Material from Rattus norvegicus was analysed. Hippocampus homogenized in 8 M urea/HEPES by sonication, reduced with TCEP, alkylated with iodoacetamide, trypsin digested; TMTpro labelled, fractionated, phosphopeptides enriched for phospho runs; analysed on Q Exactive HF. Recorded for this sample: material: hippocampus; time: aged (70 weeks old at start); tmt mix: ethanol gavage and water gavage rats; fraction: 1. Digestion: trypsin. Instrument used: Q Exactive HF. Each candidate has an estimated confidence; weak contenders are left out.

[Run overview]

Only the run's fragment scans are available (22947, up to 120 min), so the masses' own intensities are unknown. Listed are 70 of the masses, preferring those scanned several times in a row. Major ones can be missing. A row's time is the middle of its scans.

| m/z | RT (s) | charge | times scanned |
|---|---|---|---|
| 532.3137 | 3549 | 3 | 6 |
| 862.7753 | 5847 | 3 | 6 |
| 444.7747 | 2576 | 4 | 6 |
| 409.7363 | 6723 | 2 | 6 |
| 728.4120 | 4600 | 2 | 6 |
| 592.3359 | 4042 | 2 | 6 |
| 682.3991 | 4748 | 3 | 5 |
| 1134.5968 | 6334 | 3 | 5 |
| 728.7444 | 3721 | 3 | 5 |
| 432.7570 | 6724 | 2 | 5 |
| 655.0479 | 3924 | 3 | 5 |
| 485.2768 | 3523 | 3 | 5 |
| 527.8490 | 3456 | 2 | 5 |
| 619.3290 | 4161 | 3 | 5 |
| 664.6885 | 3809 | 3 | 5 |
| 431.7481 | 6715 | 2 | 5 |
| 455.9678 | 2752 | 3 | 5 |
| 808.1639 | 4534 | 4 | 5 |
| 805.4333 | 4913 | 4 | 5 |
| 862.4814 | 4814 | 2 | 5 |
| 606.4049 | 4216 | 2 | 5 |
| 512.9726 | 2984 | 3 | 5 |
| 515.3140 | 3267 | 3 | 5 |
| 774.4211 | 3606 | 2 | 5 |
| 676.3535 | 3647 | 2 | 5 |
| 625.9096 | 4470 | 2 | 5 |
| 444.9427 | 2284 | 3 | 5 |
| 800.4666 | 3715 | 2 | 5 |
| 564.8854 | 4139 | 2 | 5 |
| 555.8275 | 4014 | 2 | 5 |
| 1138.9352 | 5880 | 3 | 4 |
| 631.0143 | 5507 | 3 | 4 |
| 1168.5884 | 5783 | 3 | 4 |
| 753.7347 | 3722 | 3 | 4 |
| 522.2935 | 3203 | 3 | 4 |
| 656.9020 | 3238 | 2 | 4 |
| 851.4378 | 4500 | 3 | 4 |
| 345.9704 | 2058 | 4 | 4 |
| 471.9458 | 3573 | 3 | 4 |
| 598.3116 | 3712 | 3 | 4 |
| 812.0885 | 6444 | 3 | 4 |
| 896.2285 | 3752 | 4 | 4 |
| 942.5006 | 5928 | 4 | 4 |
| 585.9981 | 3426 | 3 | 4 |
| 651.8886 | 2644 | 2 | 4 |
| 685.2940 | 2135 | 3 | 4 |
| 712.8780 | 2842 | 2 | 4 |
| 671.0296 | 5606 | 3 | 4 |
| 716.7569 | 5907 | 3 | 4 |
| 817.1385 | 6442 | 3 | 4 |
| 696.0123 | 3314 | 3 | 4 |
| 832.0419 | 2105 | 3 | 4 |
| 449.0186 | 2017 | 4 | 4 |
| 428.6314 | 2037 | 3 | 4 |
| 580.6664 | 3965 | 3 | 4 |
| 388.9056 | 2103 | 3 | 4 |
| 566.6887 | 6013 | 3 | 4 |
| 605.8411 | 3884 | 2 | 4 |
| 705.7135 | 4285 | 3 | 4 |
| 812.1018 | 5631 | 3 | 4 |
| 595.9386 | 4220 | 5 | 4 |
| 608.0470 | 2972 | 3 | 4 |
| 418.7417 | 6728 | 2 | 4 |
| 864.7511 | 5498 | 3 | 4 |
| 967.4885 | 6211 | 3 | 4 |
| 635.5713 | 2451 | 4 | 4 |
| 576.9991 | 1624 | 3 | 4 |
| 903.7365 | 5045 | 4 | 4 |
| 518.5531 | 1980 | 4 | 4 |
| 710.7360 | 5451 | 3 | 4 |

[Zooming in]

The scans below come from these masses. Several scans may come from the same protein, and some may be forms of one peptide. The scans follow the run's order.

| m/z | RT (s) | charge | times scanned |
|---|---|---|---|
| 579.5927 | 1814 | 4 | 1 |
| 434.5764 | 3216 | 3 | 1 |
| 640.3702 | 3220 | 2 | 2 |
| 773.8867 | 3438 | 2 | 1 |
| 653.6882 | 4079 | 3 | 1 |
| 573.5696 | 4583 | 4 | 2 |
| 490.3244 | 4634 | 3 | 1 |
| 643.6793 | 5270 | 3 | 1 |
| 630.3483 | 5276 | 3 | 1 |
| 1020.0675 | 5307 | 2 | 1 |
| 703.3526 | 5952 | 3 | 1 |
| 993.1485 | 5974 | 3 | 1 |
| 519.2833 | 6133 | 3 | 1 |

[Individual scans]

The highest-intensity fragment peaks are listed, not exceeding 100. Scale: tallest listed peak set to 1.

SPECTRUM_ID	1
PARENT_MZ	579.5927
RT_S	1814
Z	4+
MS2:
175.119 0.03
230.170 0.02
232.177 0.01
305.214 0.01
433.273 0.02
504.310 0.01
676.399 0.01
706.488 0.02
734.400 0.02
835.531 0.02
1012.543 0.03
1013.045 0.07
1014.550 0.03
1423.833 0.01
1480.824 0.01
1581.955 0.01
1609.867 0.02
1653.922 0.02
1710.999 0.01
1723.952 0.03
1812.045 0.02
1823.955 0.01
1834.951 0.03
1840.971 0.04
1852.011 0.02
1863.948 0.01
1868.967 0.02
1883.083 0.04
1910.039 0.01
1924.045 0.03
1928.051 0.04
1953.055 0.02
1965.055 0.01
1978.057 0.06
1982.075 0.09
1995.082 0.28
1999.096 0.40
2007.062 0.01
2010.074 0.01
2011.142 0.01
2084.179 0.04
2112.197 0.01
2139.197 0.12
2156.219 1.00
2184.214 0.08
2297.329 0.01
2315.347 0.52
What each peak is: y1+ (175.119), cleaved tag (305.214), b1+ (433.273), b2+ (504.310), b7++ (676.399), y3+ (706.488), b4+ (734.400), y4+ (835.531), b8+ (1480.824), y8+ (1581.955), b9+ (1609.867), y9+ (1710.999), y10+ (1812.045), y11+ (1883.083), precursor+ (2315.347)
ID: (tmtpro)-QATENAK(tmtpro)EEVK(tmtpro)R (prob. 0.90)
From: Elongation factor 1-gamma (Eef1g, Q68FR6)

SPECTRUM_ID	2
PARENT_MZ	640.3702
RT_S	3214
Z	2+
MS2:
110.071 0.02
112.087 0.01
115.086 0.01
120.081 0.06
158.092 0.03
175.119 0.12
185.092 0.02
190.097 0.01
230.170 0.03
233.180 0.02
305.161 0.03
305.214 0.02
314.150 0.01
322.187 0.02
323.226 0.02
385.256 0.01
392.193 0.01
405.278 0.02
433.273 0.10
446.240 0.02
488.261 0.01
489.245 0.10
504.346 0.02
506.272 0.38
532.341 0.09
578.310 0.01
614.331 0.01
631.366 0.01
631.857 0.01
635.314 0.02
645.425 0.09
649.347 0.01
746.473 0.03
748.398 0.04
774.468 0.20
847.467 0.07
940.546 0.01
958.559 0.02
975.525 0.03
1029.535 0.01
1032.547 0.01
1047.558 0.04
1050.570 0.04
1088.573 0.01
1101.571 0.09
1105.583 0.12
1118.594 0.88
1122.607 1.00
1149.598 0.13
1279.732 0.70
What each peak is: imm R-NH3 (112.087), imm F (120.081), y1-NH3+ (158.092), y1+ (175.119), y2-NH3+ (305.161), cleaved tag (305.214), y2+ (322.187), y3-NH3+ (392.193), a1+ (405.278), b1+ (433.273), y4-H2O+ (488.261), y4-NH3+ (489.245), a2+ (504.346), y4+ (506.272), b2+ (532.341), precursor-H2O++ (631.366), precursor-NH3++ (631.857), y5+ (635.314), b3+ (645.425), a4+ (746.473), y6+ (748.398), b4+ (774.468), y7+ (847.467), b6-H2O+ (940.546), b6+ (958.559), precursor+ (1279.732)
ID: (tmtpro)-QVLEPSFR (prob. 0.99)
From: Elongation factor 1-gamma (Eef1g, Q68FR6)

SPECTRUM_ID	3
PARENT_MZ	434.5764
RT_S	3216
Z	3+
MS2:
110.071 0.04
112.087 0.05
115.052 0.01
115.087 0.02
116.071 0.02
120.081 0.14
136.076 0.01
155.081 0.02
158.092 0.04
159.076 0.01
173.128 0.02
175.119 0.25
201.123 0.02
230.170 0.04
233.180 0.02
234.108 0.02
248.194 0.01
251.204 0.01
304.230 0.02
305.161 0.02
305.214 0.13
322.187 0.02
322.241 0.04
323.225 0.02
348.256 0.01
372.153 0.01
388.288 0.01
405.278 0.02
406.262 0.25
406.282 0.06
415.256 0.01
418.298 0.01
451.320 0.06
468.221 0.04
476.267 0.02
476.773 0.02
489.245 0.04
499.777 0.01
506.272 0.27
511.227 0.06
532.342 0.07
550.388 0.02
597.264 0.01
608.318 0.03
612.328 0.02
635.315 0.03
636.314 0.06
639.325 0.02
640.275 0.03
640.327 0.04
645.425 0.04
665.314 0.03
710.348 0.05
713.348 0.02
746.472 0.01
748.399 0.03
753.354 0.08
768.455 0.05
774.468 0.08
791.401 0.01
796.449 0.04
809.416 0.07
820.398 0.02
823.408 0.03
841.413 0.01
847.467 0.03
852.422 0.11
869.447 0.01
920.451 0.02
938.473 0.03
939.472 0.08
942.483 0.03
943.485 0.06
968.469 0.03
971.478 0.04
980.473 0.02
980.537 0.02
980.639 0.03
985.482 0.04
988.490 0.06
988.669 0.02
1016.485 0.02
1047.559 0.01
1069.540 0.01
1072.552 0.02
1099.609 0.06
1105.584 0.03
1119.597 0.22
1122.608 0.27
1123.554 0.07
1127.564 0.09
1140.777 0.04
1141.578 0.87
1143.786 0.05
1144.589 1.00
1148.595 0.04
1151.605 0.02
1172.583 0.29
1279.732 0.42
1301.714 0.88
Relative to scan 2, the neutral mass is about 21.98 Da heavier. The peaks in common include that scan's b2+, b3+, y1+, y2+ and y4+. Moved by the same mass: scan 2's b4+ to 796.449, b6+ to 980.537, y7+ to 869.447.
What each peak is: imm R-NH3 (112.087), imm F (120.081), y1-NH3+ (158.092), y1+ (175.119), y2-NH3+ (305.161), cleaved tag (305.214), y2+ (322.187), a1+ (405.278), y4-NH3+ (489.245), y4+ (506.272), b2+ (532.342), y5-NH3+ (640.275), b3+ (645.425), y6-NH3+ (753.354), a4+ (768.455), b4+ (796.449), y7-NH3+ (852.422), y7+ (869.447), b6+ (980.537), precursor+ (1301.714)
ID: (tmtpro)-QVLEPSFR with a sodium ion in place of a proton (+21.982 Da) (unlocalised) (prob. 0.90)
From: Elongation factor 1-gamma (Eef1g, Q68FR6)

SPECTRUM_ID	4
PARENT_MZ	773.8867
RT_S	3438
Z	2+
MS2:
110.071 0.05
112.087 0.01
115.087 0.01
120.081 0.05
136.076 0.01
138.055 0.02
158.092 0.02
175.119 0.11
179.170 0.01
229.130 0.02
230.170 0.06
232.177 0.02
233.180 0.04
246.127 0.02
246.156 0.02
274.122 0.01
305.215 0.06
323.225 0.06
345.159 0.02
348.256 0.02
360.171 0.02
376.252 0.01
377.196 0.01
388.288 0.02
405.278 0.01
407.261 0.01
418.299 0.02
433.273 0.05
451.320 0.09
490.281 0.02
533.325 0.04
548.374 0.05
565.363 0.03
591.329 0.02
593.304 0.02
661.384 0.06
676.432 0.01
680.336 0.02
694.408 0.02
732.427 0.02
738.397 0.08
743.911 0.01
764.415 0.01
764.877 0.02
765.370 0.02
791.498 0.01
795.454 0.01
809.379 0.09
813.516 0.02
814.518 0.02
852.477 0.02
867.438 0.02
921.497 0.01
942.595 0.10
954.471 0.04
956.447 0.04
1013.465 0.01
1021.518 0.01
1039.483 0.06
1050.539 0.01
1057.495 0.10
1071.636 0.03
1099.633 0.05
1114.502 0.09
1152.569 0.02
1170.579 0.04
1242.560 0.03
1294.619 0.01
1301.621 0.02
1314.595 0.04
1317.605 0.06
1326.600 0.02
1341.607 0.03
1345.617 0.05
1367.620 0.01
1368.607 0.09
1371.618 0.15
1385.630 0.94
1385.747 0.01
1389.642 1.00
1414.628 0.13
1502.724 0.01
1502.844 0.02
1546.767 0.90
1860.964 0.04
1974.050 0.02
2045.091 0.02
What each peak is: imm R-NH3 (112.087), imm F (120.081), y1-NH3+ (158.092), y1+ (175.119), y2-NH3+ (229.130), y2+ (246.156), cleaved tag (305.215), y3-NH3+ (360.171), y3+ (377.196), a1+ (405.278), b1+ (433.273), y4+ (490.281), y5+ (591.329), b2+ (593.304), b3+ (680.336), y6+ (738.397), precursor-H2O++ (764.877), precursor-NH3++ (765.370), b4+ (809.379), y7+ (867.438), y8+ (954.471), b5+ (956.447), b6-H2O+ (1039.483), b6+ (1057.495), y9+ (1114.502), b7-H2O+ (1152.569), b7+ (1170.579), b8+ (1301.621), precursor+ (1546.767)
ID: (tmtpro)-QC(cam)SEFTLMAR (prob. 0.99)
From: Syntaxin-5 (Stx5, Q08851)

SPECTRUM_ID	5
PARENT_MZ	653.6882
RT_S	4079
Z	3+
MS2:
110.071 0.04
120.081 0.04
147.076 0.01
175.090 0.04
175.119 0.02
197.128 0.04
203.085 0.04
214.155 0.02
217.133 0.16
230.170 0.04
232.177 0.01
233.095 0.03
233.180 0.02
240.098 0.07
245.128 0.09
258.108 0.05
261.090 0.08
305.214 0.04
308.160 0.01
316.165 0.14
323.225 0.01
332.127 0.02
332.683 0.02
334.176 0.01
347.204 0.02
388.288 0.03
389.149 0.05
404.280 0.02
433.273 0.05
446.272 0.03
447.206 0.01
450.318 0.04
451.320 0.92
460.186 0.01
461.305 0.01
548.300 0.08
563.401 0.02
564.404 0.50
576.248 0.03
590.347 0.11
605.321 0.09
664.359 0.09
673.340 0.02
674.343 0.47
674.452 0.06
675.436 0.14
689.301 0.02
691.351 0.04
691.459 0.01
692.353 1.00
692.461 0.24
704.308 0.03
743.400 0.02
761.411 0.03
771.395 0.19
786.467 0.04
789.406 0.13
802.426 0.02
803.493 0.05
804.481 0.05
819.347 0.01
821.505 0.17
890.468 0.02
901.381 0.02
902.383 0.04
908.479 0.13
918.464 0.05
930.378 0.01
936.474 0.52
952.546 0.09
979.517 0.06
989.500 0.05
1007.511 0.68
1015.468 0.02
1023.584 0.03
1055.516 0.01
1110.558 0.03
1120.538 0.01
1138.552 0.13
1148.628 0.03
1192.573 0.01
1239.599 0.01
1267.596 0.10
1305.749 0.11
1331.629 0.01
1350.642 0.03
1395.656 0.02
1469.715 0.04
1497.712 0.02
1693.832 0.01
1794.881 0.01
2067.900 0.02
What each peak is: imm F (120.081), int AM-CO (175.090), int AM (203.085), int PF-CO (217.133), int ME-CO (233.095), int EQ-H2O (240.098), int PF (245.128), int EQ (258.108), int ME (261.090), cleaved tag (305.214), int PFA (316.165), int AME (332.127), int MEQ (389.149), b1+ (433.273), int PFAM (447.206), y1+ (451.320), int AMEQ (460.186), b2+ (548.300), y2+ (564.404), int PFAME (576.248), b3+ (605.321), a4+ (664.359), b4-H2O+ (674.343), y3-H2O+ (674.452), y3-NH3+ (675.436), b4+ (692.353), y3+ (692.461), int PFAMEQ (704.308), a5+ (761.411), b5-H2O+ (771.395), b5+ (789.406), y4-H2O+ (803.493), y4-NH3+ (804.481), y4+ (821.505), a6+ (908.479), b6-H2O+ (918.464), b6+ (936.474), y5+ (952.546), a7+ (979.517), b7-H2O+ (989.500), b7+ (1007.511), y6+ (1023.584), a8+ (1110.558), b8-H2O+ (1120.538), b8+ (1138.552), a9+ (1239.599), b9+ (1267.596), b10+ (1395.656)
ID: (tmtpro)-QDGSPFAMEQIK(tmtpro) (prob. 0.99)
From: 3-hydroxyisobutyryl-CoA hydrolase, mitochondrial (Hibch, Q5XIE6)

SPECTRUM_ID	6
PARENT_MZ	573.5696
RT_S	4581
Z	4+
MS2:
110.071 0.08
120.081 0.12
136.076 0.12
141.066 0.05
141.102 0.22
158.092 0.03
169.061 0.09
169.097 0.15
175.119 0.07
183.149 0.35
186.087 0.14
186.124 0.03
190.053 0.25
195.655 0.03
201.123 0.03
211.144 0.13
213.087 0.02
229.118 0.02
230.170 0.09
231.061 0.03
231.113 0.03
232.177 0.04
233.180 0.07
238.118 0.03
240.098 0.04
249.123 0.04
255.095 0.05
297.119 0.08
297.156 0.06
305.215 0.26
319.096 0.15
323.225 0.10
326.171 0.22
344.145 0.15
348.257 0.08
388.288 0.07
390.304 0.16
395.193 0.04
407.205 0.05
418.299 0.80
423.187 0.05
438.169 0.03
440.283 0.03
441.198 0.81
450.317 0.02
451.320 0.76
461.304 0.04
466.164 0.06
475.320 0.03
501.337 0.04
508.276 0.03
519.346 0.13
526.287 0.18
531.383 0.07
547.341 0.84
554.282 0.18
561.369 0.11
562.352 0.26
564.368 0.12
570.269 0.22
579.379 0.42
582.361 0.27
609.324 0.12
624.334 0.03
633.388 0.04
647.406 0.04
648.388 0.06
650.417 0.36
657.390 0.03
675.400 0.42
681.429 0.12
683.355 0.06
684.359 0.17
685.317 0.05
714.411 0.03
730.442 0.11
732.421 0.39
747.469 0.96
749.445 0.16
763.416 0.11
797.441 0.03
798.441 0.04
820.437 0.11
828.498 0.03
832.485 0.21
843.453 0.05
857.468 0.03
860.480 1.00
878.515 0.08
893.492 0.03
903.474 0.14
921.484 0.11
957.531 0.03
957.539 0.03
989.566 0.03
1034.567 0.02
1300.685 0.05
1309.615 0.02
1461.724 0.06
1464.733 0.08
What each peak is: int PA-CO (141.102), int QG-CO (158.092), int PA (169.097), int PI-CO (183.149), int QG (186.087), int ID-CO (201.123), int PI (211.144), int ID (229.118), int DD (231.061), int PAQ (297.156), cleaved tag (305.215), int PID (326.171), int IDD (344.145), a1+ (390.304), b1+ (418.299), int PIDD (441.198), y1+ (451.320), a2+ (519.346), b2+ (547.341), int PIDDL (554.282), y2-H2O+ (561.369), y2-NH3+ (562.352), y2+ (579.379), y3-NH3+ (633.388), a3+ (647.406), y3+ (650.417), b3-H2O+ (657.390), b3+ (675.400), b4-H2O+ (714.411), y4-NH3+ (730.442), b4+ (732.421), y4+ (747.469), a5+ (832.485), b5-NH3+ (843.453), b5+ (860.480), y5+ (878.515), b6+ (957.531)
ID: (tmtpro)-LEQGQPIDDLMPAQK(tmtpro) (prob. 0.99)
From: Creatine kinase B-type (Ckb, P07335)
Looks chimeric with: (tmtpro)-ITEDGTLLYTMR, 3+, precursor 572.98. Ions: y1+ (175.119), y3+ (407.205), y4+ (570.269), b3+ (648.388), y5+ (683.355), b4+ (763.416), b5+ (820.437), b6+ (921.484), b7+ (1034.567)

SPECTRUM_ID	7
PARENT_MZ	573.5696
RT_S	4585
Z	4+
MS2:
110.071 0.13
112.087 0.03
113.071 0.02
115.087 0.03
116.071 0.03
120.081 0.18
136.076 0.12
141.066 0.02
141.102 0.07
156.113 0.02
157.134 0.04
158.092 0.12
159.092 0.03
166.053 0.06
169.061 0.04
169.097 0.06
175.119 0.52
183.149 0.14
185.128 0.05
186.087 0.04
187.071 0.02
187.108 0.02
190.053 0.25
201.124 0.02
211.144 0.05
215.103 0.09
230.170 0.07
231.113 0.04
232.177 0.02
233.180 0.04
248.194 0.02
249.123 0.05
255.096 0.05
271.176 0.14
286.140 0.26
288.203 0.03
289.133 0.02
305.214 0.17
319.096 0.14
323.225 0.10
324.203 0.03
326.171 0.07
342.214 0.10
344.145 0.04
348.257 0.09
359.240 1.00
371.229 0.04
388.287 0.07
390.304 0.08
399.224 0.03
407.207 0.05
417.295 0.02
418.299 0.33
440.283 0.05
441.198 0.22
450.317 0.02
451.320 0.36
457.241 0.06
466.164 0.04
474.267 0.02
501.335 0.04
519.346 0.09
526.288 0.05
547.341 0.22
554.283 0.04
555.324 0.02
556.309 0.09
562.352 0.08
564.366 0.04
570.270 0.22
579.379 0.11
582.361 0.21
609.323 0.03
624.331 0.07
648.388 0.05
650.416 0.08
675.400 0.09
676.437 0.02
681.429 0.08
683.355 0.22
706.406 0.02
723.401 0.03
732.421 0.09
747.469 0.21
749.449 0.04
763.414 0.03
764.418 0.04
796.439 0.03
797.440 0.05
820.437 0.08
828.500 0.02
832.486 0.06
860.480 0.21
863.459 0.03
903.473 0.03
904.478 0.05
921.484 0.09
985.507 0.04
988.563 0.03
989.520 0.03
The same precursor as scan 6 and at about the same time. The peaks in common include scan 6's b2+, b3+, b4+, b5+, y1+, y2+, y3+ and y4+.
What each peak is: cleaved tag (305.214), int PID (326.171), int IDD (344.145), a1+ (390.304), b1+ (418.299), int PIDD (441.198), y1+ (451.320), a2+ (519.346), b2+ (547.341), int PIDDL (554.283), y2-NH3+ (562.352), y2+ (579.379), y3+ (650.416), b3+ (675.400), b4+ (732.421), y4+ (747.469), a5+ (832.486), b5+ (860.480)
ID: (tmtpro)-LEQGQPIDDLMPAQK(tmtpro) (prob. 0.99)
From: Creatine kinase B-type (Ckb, P07335)
Looks chimeric with: (tmtpro)-ITEDGTLLYTMR, 3+, precursor 572.98. Ions: y1+ (175.119), y3+ (407.207), y4+ (570.270), b3+ (648.388), y5+ (683.355), b4+ (763.414), y6+ (796.439), b5+ (820.437), b6+ (921.484)

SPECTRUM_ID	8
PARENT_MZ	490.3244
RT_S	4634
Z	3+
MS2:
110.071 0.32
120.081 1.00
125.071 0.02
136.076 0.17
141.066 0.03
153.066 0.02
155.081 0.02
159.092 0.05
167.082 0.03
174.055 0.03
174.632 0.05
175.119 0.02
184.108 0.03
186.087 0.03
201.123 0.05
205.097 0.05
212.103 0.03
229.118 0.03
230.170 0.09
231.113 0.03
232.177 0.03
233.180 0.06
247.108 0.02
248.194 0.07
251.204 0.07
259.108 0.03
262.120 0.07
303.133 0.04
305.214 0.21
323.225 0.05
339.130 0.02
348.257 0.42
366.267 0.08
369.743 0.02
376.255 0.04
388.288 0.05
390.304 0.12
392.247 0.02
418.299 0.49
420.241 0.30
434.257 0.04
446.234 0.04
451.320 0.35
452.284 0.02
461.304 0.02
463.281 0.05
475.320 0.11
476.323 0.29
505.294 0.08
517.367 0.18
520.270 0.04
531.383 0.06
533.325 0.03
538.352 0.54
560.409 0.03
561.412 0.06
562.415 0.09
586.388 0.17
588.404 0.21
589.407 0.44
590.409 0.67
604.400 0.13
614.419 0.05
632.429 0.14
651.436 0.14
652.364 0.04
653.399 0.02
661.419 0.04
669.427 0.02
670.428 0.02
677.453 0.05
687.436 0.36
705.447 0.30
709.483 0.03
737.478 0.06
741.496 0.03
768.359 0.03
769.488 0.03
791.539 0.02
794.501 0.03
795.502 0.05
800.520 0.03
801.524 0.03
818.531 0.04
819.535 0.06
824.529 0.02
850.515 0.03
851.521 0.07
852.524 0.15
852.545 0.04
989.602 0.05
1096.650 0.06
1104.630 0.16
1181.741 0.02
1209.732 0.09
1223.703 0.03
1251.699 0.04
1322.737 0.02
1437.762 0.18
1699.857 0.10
What each peak is: cleaved tag (305.214), a1+ (390.304), b1+ (418.299), y1+ (451.320), b2+ (517.367), y2+ (538.352), b3-H2O+ (586.388), b3+ (604.400), y3+ (651.436), a4+ (677.453), b4-H2O+ (687.436), b4+ (705.447), b5-H2O+ (800.520), b5+ (818.531)
ID: (tmtpro)-LVSTLISK(tmtpro) (prob. 0.99)
From: Importin 9 (Ipo9, D4A857)

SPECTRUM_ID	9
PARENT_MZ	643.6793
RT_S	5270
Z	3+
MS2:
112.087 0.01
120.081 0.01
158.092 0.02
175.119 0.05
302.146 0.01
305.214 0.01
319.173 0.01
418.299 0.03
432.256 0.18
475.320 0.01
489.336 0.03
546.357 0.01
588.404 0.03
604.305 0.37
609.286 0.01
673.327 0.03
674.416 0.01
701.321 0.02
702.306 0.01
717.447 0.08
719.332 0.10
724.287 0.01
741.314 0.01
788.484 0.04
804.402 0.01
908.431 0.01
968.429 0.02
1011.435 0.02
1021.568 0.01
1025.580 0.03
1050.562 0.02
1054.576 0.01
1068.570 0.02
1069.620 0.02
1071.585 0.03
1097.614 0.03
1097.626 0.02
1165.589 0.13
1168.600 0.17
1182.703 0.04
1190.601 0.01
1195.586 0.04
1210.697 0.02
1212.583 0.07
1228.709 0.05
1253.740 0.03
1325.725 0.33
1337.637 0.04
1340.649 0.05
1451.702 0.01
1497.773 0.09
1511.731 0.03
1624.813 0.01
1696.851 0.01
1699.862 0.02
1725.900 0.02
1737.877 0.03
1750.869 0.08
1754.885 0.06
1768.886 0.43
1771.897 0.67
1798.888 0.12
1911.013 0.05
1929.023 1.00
What each peak is: none
ID: no reliable match

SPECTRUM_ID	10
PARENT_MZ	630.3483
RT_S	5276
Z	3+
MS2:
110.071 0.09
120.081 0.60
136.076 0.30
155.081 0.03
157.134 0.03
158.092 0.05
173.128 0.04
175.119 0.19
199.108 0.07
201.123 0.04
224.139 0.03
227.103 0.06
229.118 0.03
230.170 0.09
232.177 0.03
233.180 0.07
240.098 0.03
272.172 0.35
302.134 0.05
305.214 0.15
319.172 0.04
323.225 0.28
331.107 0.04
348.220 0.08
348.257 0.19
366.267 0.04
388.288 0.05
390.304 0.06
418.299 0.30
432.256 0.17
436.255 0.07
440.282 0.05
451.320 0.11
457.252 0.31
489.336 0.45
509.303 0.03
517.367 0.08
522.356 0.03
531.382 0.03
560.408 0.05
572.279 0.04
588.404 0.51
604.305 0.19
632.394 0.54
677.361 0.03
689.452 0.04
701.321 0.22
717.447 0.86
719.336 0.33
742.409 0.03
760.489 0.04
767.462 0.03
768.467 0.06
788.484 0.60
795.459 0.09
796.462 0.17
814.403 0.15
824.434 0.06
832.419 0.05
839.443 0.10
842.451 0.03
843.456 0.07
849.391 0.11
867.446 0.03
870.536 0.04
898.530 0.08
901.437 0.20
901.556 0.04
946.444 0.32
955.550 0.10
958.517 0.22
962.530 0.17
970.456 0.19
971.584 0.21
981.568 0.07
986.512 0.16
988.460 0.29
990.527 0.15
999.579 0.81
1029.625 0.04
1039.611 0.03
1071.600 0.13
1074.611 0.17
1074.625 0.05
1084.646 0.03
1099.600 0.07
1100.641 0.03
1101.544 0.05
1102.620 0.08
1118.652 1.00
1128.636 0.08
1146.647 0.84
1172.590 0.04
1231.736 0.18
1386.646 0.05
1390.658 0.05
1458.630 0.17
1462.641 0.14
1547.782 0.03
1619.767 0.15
What each peak is: y1-NH3+ (158.092), y1+ (175.119), cleaved tag (305.214), y3+ (319.172), a1+ (390.304), b1+ (418.299), y4+ (432.256), b2+ (489.336), a3+ (560.408), b3+ (588.404), y6+ (604.305), a4+ (689.452), y7-H2O+ (701.321), b4+ (717.447), y7+ (719.336), a5+ (760.489), b5+ (788.484), y8-H2O+ (814.403), y8+ (832.419), y9+ (901.437), y10-H2O+ (970.456), y10+ (988.460), b8-H2O+ (1039.611), y11+ (1101.544), y12+ (1172.590)
ID: (tmtpro)-LAVEALSS(-h2o)LDGDLSGR (prob. 0.85)
From: Creatine kinase B-type (Ckb, P07335)

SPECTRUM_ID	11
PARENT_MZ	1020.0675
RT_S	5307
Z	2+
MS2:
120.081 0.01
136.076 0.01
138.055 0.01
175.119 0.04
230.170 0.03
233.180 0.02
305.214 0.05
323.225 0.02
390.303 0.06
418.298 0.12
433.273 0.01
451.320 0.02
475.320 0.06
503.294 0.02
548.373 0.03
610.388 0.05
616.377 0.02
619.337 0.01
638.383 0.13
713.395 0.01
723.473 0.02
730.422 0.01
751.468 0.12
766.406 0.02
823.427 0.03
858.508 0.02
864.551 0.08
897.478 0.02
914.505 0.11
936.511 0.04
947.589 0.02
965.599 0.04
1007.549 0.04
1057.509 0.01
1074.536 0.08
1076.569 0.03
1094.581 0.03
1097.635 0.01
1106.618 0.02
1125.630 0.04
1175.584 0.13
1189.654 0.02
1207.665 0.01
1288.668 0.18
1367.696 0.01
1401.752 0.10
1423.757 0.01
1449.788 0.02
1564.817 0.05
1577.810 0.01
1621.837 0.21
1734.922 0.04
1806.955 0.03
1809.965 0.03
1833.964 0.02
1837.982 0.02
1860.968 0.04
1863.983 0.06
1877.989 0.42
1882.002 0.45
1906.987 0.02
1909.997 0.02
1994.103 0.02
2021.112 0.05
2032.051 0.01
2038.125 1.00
What each peak is: imm Y (136.076), y1+ (175.119), cleaved tag (305.214), a1+ (390.303), b1+ (418.298), b2+ (475.320), y5+ (503.294), a3+ (610.388), y6+ (616.377), b3+ (638.383), y7-NH3+ (713.395), a4+ (723.473), y7+ (730.422), b4+ (751.468), b5+ (864.551), y9-NH3+ (897.478), y9+ (914.505), b6-H2O+ (947.589), b6+ (965.599), y10-NH3+ (1057.509), y10+ (1074.536), a7+ (1097.635), b7+ (1125.630), y11+ (1175.584), y12+ (1288.668), y13+ (1401.752), b10+ (1423.757), y14+ (1564.817), y15+ (1621.837)
ID: (tmtpro)-LGYILTC(cam)PSNLGTGLR (prob. 0.99)
From: Creatine kinase B-type (Ckb, P07335) (or a close relative)

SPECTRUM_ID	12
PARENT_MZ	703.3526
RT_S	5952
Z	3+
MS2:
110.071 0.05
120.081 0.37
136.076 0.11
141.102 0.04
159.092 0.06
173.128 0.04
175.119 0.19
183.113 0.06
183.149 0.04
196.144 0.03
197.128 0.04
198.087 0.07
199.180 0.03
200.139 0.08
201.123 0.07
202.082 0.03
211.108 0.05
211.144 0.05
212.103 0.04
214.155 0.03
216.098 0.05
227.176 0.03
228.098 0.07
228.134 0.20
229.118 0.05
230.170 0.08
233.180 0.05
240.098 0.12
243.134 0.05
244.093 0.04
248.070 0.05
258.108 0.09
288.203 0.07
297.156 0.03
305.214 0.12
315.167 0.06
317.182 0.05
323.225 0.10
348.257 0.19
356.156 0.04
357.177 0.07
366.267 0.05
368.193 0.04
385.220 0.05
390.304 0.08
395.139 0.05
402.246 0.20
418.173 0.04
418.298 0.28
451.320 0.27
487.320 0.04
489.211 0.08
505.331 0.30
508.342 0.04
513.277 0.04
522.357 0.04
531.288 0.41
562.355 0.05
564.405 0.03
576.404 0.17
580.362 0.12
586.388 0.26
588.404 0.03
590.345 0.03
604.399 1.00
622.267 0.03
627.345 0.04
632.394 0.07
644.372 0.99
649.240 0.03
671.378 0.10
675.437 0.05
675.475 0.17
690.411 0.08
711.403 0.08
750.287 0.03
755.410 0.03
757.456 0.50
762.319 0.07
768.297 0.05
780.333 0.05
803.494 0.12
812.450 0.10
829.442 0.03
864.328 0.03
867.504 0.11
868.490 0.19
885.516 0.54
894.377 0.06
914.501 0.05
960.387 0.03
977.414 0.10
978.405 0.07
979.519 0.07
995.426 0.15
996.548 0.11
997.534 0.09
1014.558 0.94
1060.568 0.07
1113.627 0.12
What each peak is: imm F (120.081), int TV-CO (173.128), y1+ (175.119), int TV-H2O (183.113), int NT-H2O (198.087), int IL-CO (199.180), a2+ (200.139), int TV (201.123), int NS (202.082), b2-NH3+ (211.108), int NT (216.098), int IL (227.176), b2+ (228.134), int VE (229.118), int EQ-H2O (240.098), int LE (243.134), int EN (244.093), int SC(cam) (248.070), int EQ (258.108), y2+ (288.203), b3-H2O+ (297.156), b3+ (315.167), int VEQ (357.177), y3-NH3+ (385.220), int SC(cam)F (395.139), y3+ (402.246), y4-H2O+ (513.277), y4+ (531.288), b5+ (622.267), y5-NH3+ (627.345), y5+ (644.372), y6+ (757.456), b7-H2O+ (762.319), b7+ (780.333), y7-H2O+ (867.504), y7-NH3+ (868.490), y7+ (885.516), b8+ (894.377), b9-H2O+ (977.414), b9-NH3+ (978.405), b9+ (995.426), y8-H2O+ (996.548), y8-NH3+ (997.534), y8+ (1014.558), y9+ (1113.627)
ID: INSC(cam)FSANTVEQILENLR (prob. 0.99)
From: 3-hydroxyisobutyryl-CoA hydrolase, mitochondrial (Hibch, Q5XIE6)

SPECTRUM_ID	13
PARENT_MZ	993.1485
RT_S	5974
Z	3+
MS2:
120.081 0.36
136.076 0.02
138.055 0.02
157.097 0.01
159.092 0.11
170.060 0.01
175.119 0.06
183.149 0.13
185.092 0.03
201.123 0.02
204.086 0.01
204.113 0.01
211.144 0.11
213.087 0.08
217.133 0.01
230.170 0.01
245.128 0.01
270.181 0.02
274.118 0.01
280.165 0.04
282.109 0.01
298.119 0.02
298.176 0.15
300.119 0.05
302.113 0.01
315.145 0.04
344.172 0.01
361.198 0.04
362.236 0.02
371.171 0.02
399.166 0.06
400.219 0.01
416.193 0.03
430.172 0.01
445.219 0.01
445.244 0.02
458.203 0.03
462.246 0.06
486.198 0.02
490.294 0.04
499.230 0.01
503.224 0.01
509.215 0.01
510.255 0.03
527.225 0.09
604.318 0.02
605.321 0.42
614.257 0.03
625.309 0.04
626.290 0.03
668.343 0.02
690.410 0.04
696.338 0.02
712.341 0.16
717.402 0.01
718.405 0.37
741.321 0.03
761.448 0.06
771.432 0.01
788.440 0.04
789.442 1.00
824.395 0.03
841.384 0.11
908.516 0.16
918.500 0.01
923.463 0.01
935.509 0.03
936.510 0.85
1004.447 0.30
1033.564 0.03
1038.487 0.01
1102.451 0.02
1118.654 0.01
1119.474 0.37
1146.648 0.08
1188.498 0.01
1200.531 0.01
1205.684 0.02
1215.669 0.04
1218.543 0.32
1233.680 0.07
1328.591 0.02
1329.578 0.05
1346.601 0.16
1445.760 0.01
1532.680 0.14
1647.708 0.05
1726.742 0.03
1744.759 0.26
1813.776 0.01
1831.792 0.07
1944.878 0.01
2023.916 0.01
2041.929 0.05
What each peak is: imm F (120.081), imm Y (136.076), int SP-CO (157.097), imm W (159.092), y1+ (175.119), int PL-CO (183.149), int SP (185.092), int LS (201.123), int PL (211.144), int PD (213.087), int FP-CO (217.133), int FP (245.128), int DW-CO (274.118), int PLS-H2O (280.165), int SPD-H2O (282.109), int PLS (298.176), int SPD (300.119), int DW (302.113), int WQ (315.145), y2-NH3+ (344.172), y2+ (361.198), b1+ (362.236), int PDW (399.166), int DWQ (430.172), y3-NH3+ (445.219), int FPLS (445.244), y3+ (462.246), int SPDW (486.198), b2+ (490.294), int PLSPD (510.255), int PDWQ (527.225), b3+ (605.321), y4+ (625.309), int PDWQV (626.290), a4+ (690.410), int PLSPDW (696.338), y5+ (712.341), b4+ (718.405), int PDWQVD (741.321), a5+ (761.448), b5-H2O+ (771.432), b5+ (789.442), y6+ (841.384), a6+ (908.516), b6-H2O+ (918.500), b6+ (936.510), y7+ (1004.447), b7+ (1033.564), y8-NH3+ (1102.451), a8+ (1118.654), y8+ (1119.474), b8+ (1146.648), y9-H2O+ (1200.531), a9+ (1205.684), b9-H2O+ (1215.669), y9+ (1218.543), b9+ (1233.680), y10-H2O+ (1328.591), y10-NH3+ (1329.578), y10+ (1346.601), b11+ (1445.760), y11+ (1532.680), y12+ (1647.708), y13-H2O+ (1726.742), y13+ (1744.759), y14-H2O+ (1813.776), y14+ (1831.792), y15+ (1944.878), y16-H2O+ (2023.916), y16+ (2041.929)
ID: (tmtpro)-GQDLAFPLSPDWQVDYESYTWR (prob. 0.99)
From: Elongation factor 1-gamma (Eef1g, Q68FR6)

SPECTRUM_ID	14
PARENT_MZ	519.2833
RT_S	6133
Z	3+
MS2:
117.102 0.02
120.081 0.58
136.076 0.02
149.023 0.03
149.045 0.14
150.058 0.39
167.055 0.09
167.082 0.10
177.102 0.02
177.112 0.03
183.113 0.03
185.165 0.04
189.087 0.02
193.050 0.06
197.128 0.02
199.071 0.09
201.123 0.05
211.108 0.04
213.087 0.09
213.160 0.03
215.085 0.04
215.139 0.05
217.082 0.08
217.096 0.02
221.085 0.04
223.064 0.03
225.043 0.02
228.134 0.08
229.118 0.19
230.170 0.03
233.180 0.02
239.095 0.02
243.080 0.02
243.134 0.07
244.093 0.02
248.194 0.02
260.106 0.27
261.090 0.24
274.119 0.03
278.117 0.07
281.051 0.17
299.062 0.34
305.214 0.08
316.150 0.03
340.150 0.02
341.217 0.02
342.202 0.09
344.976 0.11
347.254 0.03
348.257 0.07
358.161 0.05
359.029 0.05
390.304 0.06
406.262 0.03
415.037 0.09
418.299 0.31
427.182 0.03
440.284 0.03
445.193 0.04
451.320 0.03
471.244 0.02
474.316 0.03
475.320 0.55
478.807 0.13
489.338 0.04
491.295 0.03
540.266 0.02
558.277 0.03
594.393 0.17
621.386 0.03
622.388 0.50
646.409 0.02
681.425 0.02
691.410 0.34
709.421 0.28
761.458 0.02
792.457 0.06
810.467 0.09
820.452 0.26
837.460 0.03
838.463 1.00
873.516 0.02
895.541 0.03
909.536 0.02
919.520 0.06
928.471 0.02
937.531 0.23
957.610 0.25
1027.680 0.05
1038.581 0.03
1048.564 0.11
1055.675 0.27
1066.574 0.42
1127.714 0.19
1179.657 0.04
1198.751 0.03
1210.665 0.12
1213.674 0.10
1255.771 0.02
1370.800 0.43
What each peak is: imm F (120.081), y1+ (150.058), int LV-CO (185.165), int SE-CO (189.087), int SE-H2O (199.071), int EV-CO (201.123), int EV-H2O (211.108), int LV (213.160), int EL-CO (215.139), int SE (217.082), int VQ (228.134), int EV (229.118), int EL (243.134), y2-H2O+ (260.106), y2-NH3+ (261.090), y2+ (278.117), cleaved tag (305.214), int SEV (316.150), int EVE-H2O (340.150), int LVQ (341.217), int VEL (342.202), int EVE (358.161), a1+ (390.304), b1+ (418.299), int SEVE (445.193), int EVEL (471.244), b2+ (475.320), a3+ (594.393), b3+ (622.388), a4+ (681.425), b4-H2O+ (691.410), b4+ (709.421), a5+ (810.467), b5-H2O+ (820.452), b5+ (838.463), a6+ (909.536), b6-H2O+ (919.520), b6+ (937.531), a7+ (1038.581), b7-H2O+ (1048.564), b7+ (1066.574), b8+ (1179.657)
ID: (tmtpro)-LGFSEVELVQM (prob. 0.99)
From: Creatine kinase B-type (Ckb, P07335)

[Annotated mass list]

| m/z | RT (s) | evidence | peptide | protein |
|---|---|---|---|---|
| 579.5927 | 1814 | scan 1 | (tmtpro)-QATENAK(tmtpro)EEVK(tmtpro)R | Eef1g |
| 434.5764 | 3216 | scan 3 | (tmtpro)-QVLEPSFR plus a sodium ion in place of a proton (+21.982 Da), site not determined | Eef1g |
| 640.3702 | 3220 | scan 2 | (tmtpro)-QVLEPSFR | Eef1g |
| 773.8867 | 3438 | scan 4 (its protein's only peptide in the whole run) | (tmtpro)-QC(cam)SEFTLMAR | Stx5 (rests on one peptide) |
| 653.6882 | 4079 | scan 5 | (tmtpro)-QDGSPFAMEQIK(tmtpro) | Hibch |
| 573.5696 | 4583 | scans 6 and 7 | (tmtpro)-LEQGQPIDDLMPAQK(tmtpro) | Ckb |
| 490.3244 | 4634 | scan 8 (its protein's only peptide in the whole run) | (tmtpro)-LVSTLISK(tmtpro) | Ipo9 (rests on one peptide) |
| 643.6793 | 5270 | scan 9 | no label | - |
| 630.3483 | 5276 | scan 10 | (tmtpro)-LAVEALSS(-h2o)LDGDLSGR | Ckb |
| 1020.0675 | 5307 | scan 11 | (tmtpro)-LGYILTC(cam)PSNLGTGLR | Ckb (or a close relative) |
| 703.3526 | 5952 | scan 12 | INSC(cam)FSANTVEQILENLR | Hibch |
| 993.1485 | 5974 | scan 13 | (tmtpro)-GQDLAFPLSPDWQVDYESYTWR | Eef1g |
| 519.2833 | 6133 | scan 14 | (tmtpro)-LGFSEVELVQM | Ckb |

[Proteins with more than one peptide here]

- Scans 1, 2, 3 and 13: 3 peptides of Elongation factor 1-gamma (Eef1g, Q68FR6). These scans cover residues 126-137, 174-181 and 379-400 of its 437 residues.
- Scans 5 and 12: 2 peptides of 3-hydroxyisobutyryl-CoA hydrolase, mitochondrial (Hibch, Q5XIE6). These scans cover residues 267-296 of its 385 residues.
- Scans 6, 7, 10, 11 and 14: 4 peptides of Creatine kinase B-type (Ckb, P07335). These scans cover residues 157-172, 277-292, 342-352 and 367-381 of its 381 residues. 1 of the peptides could also come from a close relative.